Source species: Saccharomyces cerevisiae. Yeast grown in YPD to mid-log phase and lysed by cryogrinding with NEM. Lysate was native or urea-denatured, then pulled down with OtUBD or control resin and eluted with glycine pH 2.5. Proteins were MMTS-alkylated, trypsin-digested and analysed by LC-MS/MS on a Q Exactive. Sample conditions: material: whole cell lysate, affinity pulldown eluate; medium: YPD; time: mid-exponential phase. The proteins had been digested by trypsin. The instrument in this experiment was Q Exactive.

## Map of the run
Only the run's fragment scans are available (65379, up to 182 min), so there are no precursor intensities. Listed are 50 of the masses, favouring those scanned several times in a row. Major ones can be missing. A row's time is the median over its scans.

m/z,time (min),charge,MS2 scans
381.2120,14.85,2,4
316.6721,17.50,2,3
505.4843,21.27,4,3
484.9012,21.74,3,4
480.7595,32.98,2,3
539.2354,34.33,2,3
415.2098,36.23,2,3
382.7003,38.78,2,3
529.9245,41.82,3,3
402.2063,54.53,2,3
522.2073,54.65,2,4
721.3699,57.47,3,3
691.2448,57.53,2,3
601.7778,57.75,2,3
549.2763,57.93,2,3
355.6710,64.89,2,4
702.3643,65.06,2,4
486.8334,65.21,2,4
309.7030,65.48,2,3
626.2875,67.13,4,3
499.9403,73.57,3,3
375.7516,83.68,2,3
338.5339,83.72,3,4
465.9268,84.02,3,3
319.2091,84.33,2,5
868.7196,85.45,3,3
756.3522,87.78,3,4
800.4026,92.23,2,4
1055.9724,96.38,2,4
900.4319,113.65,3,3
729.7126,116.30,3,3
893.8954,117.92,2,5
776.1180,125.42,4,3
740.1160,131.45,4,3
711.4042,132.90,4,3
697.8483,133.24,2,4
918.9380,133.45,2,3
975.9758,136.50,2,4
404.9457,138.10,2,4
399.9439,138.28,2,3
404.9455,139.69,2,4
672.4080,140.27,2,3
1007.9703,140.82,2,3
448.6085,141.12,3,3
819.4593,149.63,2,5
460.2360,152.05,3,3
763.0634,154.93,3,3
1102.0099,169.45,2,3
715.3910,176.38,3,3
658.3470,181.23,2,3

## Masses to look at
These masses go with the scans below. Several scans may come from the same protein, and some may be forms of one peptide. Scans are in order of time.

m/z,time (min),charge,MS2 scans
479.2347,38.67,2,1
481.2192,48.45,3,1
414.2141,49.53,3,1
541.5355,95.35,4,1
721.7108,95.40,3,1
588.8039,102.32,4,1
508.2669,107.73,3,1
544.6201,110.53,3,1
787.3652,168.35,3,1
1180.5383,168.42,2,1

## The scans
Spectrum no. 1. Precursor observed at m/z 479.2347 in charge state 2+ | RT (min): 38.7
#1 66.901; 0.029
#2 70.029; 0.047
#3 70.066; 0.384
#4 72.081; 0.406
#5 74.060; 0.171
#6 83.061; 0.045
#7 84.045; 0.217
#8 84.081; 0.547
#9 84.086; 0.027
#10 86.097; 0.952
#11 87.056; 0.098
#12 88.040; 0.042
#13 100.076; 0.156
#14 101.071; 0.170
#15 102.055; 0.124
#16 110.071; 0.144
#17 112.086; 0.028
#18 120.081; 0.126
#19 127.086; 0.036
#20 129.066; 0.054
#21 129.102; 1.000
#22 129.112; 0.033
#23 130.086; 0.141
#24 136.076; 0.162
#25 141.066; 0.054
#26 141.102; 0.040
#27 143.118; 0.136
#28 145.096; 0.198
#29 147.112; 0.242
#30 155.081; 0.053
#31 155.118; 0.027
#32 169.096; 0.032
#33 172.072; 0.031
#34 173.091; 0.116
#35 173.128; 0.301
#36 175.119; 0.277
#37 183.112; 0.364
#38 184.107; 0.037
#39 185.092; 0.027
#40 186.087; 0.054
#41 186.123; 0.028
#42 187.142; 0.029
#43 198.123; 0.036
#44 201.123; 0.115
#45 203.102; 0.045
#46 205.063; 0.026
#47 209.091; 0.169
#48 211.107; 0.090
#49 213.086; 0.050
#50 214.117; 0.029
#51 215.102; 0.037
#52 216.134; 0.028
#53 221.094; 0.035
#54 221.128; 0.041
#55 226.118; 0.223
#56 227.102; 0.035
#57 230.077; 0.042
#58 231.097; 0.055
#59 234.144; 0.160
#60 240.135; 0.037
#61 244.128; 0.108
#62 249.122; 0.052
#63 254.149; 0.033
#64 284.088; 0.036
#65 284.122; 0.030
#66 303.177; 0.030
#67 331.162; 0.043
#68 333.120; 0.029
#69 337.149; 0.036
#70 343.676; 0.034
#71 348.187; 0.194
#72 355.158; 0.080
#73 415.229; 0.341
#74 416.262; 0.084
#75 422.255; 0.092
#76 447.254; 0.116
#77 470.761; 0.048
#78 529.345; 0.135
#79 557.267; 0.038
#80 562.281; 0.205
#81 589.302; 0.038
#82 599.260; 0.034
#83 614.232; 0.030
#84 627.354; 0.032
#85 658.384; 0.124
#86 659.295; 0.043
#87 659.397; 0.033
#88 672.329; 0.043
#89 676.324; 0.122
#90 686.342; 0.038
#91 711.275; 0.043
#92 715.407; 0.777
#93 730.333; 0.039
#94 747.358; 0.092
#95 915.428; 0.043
Assignment: [Gln->pyro-Glu]-QVANDVNSK
ID confidence: secure
Also possible: n/a
Annotated peaks: 72.081 immonium V; 84.045 a1; 84.081 immonium K-17; 87.056 immonium N; 88.040 immonium D; 101.071 immonium Q; 129.102 y1-18; 130.086 y1-17; 147.112 y1; 183.112 a2; 211.107 b2; 216.134 y2-18; 234.144 y2; 254.149 a3; 331.162 y3-17; 348.187 y3; 447.254 y4; 562.281 y5; 659.295 y6-17; 676.324 y6; 730.333 y7-17; 747.358 y7
Probably co-isolated: DKGEILQR/2 at m/z 479.77, with 175.119 y1; 244.128 b2; 303.177 y2; 416.262 y3; 529.345 y4; 658.384 y5; 715.407 y6

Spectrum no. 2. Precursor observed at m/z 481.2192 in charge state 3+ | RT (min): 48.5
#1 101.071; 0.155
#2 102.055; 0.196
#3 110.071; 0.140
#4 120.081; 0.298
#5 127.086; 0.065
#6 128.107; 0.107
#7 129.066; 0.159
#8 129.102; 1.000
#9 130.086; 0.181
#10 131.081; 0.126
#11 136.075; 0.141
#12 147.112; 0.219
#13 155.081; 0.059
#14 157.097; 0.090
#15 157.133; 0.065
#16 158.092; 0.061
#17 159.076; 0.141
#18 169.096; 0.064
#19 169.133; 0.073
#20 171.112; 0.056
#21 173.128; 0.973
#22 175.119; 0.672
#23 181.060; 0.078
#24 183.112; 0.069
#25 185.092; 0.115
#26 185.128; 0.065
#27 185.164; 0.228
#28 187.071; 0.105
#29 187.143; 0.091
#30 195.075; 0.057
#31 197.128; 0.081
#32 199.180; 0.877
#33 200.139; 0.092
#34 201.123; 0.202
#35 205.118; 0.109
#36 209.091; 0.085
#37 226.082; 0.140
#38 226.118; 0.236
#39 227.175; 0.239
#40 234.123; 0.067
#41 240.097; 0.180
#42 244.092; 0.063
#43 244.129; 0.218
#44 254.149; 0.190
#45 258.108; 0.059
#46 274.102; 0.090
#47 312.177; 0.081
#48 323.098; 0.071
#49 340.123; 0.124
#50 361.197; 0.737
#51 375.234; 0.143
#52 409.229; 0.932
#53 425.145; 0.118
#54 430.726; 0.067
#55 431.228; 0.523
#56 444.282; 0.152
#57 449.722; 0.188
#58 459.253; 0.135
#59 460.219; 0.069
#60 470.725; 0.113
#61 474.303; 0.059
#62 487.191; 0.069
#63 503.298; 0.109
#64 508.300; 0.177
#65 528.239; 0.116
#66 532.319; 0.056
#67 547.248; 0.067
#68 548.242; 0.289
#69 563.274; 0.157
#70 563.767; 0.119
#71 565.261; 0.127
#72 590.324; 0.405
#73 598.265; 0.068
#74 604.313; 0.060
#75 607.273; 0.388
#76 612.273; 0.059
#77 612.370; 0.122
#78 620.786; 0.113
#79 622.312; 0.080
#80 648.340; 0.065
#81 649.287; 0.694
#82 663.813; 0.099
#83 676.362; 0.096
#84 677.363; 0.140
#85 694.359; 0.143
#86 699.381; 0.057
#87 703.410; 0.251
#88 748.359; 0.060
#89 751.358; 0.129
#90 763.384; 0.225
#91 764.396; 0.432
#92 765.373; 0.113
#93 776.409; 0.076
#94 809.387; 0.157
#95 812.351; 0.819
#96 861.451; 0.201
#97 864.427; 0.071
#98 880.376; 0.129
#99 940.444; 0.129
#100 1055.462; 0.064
Assignment: ENNFQDGEVPHR
ID confidence: secure
Also possible: n/a
Annotated peaks: 101.071 immonium Q; 102.055 a1; 110.071 immonium H; 120.081 immonium F; 158.092 y1-17; 175.119 y1; 205.118 y3(2+); 226.082 b2-18; 244.092 b2; 312.177 y2; 340.123 b3-18; 409.229 y3; 460.219 y8-18(2+); 487.191 b4-18; 508.300 y4; 694.359 y6; 809.387 y7
Probably co-isolated: ILSADKYTGNSDR/3 at m/z 480.58, with 227.175 b2; 548.242 y5; 649.287 y6; 812.351 y7; 940.444 y8

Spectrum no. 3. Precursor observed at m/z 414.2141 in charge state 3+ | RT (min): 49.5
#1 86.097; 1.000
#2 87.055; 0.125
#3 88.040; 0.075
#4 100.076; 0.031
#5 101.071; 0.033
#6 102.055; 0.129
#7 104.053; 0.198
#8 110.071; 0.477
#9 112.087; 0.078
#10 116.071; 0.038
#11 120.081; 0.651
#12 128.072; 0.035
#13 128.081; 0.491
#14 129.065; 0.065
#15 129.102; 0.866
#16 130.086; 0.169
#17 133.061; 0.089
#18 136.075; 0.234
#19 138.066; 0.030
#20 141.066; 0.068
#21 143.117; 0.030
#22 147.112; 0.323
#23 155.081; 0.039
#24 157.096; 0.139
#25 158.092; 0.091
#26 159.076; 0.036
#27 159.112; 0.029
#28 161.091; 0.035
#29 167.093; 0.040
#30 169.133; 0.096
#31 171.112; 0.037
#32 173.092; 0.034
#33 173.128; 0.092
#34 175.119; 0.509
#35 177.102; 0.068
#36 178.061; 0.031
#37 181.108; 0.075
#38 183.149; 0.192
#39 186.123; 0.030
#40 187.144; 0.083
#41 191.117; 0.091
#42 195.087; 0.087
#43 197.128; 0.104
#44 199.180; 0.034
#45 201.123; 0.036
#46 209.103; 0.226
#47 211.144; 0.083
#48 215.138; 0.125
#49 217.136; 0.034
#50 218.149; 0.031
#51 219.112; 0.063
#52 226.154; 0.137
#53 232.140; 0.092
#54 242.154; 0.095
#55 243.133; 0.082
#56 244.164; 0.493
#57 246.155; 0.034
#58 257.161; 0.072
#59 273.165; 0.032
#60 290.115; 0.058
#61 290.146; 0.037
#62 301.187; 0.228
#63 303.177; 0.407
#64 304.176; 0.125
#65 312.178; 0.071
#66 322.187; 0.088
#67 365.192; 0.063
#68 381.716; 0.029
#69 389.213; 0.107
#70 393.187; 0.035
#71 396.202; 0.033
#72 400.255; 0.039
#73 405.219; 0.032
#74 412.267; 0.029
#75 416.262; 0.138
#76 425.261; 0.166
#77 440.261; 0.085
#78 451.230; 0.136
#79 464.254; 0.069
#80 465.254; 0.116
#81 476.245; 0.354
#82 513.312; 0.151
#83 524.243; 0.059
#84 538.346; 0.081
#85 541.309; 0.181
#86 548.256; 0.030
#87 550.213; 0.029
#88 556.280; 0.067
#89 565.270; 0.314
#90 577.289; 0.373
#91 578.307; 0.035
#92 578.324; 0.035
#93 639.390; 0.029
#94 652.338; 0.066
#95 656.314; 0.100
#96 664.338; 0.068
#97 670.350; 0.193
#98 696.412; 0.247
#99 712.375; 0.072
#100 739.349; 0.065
Assignment: HALENVTSVDR
ID confidence: secure
Also possible: n/a
Annotated peaks: 86.097 immonium L/I; 87.055 immonium N; 88.040 immonium D; 102.055 immonium E; 110.071 immonium H; 112.087 immonium R-17; 158.092 y1-17; 175.119 y1; 181.108 a2; 209.103 b2; 290.146 y2; 304.176 b3-18; 322.187 b3; 389.213 y3; 451.230 b4; 476.245 y4; 565.270 b5; 577.289 y5; 664.338 b6

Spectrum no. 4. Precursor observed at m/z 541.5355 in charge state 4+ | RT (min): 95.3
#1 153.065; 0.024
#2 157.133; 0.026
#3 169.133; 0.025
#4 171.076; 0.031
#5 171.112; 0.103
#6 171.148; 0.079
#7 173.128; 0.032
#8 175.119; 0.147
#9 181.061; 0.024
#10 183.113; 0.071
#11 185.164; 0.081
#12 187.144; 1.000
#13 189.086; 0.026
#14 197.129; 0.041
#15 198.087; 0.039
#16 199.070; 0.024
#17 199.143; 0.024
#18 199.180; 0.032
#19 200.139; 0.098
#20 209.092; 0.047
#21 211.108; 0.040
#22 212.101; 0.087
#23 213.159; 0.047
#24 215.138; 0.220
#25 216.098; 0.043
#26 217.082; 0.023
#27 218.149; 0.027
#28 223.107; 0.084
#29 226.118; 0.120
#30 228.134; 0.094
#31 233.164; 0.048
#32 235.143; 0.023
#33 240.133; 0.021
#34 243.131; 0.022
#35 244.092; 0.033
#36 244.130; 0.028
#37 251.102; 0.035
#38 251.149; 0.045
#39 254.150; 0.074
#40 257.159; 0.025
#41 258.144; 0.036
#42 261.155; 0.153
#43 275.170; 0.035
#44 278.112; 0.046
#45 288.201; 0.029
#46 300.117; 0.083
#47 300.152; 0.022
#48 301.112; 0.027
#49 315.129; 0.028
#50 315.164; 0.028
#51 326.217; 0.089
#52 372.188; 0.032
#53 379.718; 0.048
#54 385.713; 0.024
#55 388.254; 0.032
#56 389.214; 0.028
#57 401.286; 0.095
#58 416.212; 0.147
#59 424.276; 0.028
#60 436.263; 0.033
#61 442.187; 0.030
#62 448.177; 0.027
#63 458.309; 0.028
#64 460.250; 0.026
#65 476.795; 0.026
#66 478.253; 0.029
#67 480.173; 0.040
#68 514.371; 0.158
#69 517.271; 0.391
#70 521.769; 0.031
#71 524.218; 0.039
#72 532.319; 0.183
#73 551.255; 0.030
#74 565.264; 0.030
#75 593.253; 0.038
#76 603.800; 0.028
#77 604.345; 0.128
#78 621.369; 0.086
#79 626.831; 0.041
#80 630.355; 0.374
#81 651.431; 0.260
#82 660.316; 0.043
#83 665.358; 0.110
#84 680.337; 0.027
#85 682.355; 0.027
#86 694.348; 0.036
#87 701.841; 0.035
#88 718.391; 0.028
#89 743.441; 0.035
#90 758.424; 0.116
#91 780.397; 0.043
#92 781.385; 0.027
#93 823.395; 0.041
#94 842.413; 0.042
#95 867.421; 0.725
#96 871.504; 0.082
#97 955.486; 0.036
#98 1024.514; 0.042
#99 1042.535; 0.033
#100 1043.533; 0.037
Assignment: YKGHLENISYNTLIGAQNK
ID confidence: secure
Also possible: n/a
Annotated peaks: 244.130 y2-17; 261.155 y2; 372.188 y3-17; 389.214 y3; 460.250 y4; 478.253 b8(2+); 517.271 y5; 521.769 b9(2+); 630.355 y6; 660.316 b11(2+); 701.841 b12-18(2+); 743.441 y7; 842.413 b7; 1024.514 b9-18; 1042.535 b9; 1043.533 b9 isotope

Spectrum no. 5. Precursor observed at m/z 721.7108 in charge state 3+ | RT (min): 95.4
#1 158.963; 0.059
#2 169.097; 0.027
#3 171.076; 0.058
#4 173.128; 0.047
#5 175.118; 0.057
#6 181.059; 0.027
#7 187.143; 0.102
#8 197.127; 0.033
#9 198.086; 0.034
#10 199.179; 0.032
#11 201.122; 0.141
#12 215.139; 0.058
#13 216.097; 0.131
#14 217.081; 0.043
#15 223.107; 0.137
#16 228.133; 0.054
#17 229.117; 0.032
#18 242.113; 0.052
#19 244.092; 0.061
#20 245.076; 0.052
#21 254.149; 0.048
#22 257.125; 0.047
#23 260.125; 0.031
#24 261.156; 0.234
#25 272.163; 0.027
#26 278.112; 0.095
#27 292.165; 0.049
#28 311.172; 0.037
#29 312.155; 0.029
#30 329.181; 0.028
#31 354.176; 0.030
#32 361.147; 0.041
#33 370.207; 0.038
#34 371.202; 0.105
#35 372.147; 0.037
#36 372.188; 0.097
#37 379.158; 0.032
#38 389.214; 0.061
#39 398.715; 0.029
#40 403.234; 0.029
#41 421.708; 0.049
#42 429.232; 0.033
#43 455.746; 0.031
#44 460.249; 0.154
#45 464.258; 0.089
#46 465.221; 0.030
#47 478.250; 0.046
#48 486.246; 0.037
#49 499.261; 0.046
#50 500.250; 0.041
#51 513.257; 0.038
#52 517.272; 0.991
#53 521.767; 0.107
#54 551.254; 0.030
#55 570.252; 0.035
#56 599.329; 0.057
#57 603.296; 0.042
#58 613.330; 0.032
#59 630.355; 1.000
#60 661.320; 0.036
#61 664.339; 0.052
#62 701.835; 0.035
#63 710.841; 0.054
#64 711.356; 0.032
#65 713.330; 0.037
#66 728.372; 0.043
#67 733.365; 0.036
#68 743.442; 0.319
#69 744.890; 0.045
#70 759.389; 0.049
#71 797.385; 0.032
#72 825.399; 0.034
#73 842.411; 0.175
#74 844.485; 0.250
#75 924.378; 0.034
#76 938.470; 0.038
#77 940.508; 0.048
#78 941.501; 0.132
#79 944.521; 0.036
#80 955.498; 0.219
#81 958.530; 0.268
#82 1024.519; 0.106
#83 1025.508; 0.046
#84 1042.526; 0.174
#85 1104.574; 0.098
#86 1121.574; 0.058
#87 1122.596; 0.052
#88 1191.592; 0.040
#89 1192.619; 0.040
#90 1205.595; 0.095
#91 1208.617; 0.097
Same neutral mass as scan 4, at another charge and at about the same time. Recurring here: that scan's b9, b9(2+), y2, y3, y4, y5, y6 and y7.
Assignment: YKGHLENISYNTLIGAQNK
ID confidence: secure
Also possible: n/a
Annotated peaks: 173.128 IS-28 internal; 187.143 TL-28 internal; 197.127 TL-18 internal; 198.086 NT-18 internal; 201.122 IS internal; 215.139 TL internal; 216.097 NT internal; 228.133 NI internal; 244.092 EN internal; 257.125 GAQ internal; 261.156 y2; 278.112 YN internal; 292.165 b2; 311.172 NTL-18 internal; 329.181 NTL internal; 361.147 YNT-18 internal; 370.207 IGAQ internal; 371.202 y3-18; 372.188 y3-17; 379.158 YNT internal; 389.214 y3; 421.708 b7(2+); 460.249 y4; 478.250 b8(2+); 486.246 b4; 500.250 y5-17; 513.257 b9-17(2+); 517.272 y5; 521.767 b9(2+); 599.329 b5; 603.296 b10(2+); 613.330 y6-17; 630.355 y6; 701.835 b12-18(2+); 710.841 b12(2+); 711.356 b6-17; 728.372 b6; 743.442 y7; 825.399 b7-17; 842.411 b7; 844.485 y8; 938.470 b8-17; 940.508 y9-18; 941.501 y9-17; 955.498 b8; 958.530 y9; 1024.519 b9-18; 1025.508 b9-17; 1042.526 b9; 1104.574 y10-17; 1121.574 y10; 1191.592 y11-17; 1205.595 b10; 1208.617 y11

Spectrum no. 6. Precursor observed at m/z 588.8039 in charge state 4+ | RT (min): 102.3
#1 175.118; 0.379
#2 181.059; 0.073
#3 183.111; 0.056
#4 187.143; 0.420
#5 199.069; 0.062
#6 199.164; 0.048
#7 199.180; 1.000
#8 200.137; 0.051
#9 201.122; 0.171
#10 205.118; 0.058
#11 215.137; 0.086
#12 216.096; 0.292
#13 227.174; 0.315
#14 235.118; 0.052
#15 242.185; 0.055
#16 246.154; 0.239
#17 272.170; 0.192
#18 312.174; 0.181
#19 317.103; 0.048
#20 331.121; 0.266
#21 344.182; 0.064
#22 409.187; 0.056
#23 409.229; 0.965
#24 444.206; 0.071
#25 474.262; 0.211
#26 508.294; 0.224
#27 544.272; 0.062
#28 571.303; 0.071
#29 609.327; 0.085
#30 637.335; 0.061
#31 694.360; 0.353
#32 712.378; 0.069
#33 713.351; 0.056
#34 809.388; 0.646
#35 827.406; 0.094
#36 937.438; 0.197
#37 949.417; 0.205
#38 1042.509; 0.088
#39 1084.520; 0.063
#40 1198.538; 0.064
Relative to scan 2, the neutral mass is about 910.55 Da heavier. Shared peaks include that scan's y1, y2, y3, y3(2+), y4, y6 and y7.
Assignment: LISQDILKENNFQDGEVPHR
ID confidence: secure
Also possible: n/a
Annotated peaks: 175.118 y1; 183.111 IS-18 internal; 199.180 a2; 201.122 IS internal; 205.118 y3(2+); 216.096 SQ internal; 227.174 b2; 235.118 PH internal; 242.185 LK internal; 312.174 y2; 331.121 SQD internal; 409.229 y3; 444.206 ISQD internal; 508.294 y4; 637.335 y5; 694.360 y6; 809.388 y7; 937.438 y8; 1084.520 y9; 1198.538 y10

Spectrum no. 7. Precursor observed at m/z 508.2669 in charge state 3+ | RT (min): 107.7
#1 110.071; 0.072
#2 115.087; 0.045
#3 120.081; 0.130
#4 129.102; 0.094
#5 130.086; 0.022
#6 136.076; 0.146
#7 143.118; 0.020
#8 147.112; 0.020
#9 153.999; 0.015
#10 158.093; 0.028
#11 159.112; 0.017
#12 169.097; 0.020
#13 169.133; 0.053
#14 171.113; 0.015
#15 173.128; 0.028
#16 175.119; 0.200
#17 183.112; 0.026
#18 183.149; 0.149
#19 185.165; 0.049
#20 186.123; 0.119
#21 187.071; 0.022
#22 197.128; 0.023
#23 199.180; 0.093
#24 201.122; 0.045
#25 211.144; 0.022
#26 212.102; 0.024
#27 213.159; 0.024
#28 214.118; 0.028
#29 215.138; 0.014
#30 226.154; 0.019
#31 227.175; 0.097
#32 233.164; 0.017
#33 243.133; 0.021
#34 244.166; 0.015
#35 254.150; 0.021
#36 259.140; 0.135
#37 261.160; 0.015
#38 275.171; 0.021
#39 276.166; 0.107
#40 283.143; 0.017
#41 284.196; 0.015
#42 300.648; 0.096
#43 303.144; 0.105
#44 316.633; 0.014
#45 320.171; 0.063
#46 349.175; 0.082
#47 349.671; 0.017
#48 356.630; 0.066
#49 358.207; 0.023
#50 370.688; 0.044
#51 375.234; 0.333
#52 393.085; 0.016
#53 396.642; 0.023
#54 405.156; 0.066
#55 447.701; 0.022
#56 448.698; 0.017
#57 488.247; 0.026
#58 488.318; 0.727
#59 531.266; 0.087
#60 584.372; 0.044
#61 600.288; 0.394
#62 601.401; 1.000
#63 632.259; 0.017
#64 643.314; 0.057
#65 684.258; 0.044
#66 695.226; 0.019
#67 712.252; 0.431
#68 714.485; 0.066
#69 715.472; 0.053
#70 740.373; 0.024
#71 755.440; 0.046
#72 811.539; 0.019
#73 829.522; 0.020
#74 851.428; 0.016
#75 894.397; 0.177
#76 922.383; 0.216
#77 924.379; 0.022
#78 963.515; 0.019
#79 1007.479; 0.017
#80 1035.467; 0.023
Assignment: none found

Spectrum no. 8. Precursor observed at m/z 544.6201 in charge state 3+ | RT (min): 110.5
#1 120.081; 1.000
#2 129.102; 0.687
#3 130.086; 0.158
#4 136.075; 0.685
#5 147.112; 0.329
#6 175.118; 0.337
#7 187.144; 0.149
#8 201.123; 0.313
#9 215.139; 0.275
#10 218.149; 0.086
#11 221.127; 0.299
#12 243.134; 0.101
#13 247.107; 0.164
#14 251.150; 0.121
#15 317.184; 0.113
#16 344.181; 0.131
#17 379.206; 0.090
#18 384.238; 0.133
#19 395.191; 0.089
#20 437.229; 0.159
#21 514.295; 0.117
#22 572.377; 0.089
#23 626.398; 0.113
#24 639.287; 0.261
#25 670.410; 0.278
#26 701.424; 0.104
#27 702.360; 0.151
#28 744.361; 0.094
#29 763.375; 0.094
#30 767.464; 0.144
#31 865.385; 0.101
Assignment: WLHPDSEPPAELLK
ID confidence: probable
Also possible: n/a
Annotated peaks: 129.102 y1-18; 130.086 y1-17; 147.112 y1; 187.144 y3(2+); 384.238 y7(2+); 395.191 EPPA internal; 437.229 b3; 670.410 y6; 767.464 y7; 865.385 b7

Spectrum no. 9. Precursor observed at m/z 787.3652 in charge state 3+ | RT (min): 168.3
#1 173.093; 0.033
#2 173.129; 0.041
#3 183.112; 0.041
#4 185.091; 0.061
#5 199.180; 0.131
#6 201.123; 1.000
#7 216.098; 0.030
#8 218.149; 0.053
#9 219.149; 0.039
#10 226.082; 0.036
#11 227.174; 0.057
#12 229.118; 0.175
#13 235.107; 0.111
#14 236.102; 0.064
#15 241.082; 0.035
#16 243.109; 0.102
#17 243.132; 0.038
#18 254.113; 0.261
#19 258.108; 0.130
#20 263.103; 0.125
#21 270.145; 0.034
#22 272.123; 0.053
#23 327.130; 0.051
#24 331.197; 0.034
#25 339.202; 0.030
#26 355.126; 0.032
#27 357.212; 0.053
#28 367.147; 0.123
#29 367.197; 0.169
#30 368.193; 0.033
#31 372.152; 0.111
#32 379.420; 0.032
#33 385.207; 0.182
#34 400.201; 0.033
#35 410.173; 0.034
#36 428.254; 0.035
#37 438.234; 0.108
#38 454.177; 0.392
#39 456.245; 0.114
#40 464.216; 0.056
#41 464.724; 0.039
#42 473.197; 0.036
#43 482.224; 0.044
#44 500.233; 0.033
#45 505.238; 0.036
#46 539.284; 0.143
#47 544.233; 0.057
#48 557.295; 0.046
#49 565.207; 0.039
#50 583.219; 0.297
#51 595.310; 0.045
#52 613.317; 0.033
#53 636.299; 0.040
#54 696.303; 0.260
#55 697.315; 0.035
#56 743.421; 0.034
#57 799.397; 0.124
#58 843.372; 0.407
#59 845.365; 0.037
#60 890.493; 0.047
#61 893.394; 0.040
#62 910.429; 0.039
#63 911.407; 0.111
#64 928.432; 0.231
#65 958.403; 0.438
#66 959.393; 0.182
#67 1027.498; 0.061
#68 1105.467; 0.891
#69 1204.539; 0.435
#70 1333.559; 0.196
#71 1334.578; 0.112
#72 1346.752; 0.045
Assignment: DLPSSIATNQEVFDFLESC[Methylthio]AK
ID confidence: secure
Also possible: n/a
Annotated peaks: 173.093 AT internal; 185.091 PS internal; 201.123 a2; 216.098 TN internal; 218.149 y2; 229.118 b2; 235.107 FD-28 internal; 243.109 NQ internal; 243.132 LE internal; 254.113 PSS-18 internal; 258.108 QE internal; 263.103 FD internal; 272.123 PSS internal; 367.147 y3; 372.152 NQE internal; 385.207 LPSS internal; 410.173 FDF internal; 454.177 y4; 456.245 PSSIA internal; 473.197 TNQE internal; 482.224 b5-18; 500.233 b5; 544.233 y9-18(2+); 557.295 PSSIAT internal; 565.207 y5-18; 583.219 y5; 595.310 b6-18; 613.317 b6; 696.303 y6; 843.372 y7; 958.403 y8; 1027.498 b10; 1105.467 y9; 1204.539 y10

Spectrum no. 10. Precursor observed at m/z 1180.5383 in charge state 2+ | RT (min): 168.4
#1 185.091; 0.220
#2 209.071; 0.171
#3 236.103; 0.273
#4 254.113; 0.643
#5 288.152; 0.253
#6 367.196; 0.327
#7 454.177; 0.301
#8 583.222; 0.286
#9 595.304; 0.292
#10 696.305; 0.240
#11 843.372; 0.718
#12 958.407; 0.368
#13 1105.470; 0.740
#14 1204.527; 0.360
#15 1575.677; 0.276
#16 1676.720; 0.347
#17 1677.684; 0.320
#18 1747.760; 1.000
The same neutral mass as scan 9, at another charge and at about the same time. The peaks in common include that scan's y4, y5, y6, y7, y8, y9 and y10.
Assignment: DLPSSIATNQEVFDFLESC[Methylthio]AK
ID confidence: secure
Also possible: n/a
Annotated peaks: 185.091 PS internal; 288.152 SSI internal; 454.177 y4; 583.222 y5; 595.304 b6-18; 696.305 y6; 843.372 y7; 958.407 y8; 1105.470 y9; 1204.527 y10; 1575.677 y13; 1676.720 y14; 1747.760 y15

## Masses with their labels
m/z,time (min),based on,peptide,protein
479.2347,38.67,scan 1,[Gln->pyro-Glu]-QVANDVNSK,AIM24
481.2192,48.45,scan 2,ENNFQDGEVPHR,DCP2
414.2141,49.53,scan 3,HALENVTSVDR,DCP2
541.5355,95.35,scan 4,YKGHLENISYNTLIGAQNK,ACO2
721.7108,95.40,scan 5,YKGHLENISYNTLIGAQNK,ACO2
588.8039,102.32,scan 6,LISQDILKENNFQDGEVPHR,DCP2
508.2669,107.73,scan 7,unassigned,-
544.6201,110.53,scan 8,WLHPDSEPPAELLK,TSR4
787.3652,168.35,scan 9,DLPSSIATNQEVFDFLESC[Methylthio]AK,ACO2
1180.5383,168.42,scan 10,DLPSSIATNQEVFDFLESC[Methylthio]AK,ACO2

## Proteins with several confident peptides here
- Scans 2, 3 and 6: 3 peptides of mRNA-decapping enzyme subunit 2 (DCP2, A6ZRW5). These scans cover residues 7-17 and 654-673 of its 970 residues.
- Scans 4, 5, 9 and 10: 2 peptides of Homocitrate dehydratase, mitochondrial (ACO2, P39533). These scans cover residues 136-156 and 609-627 of its 789 residues.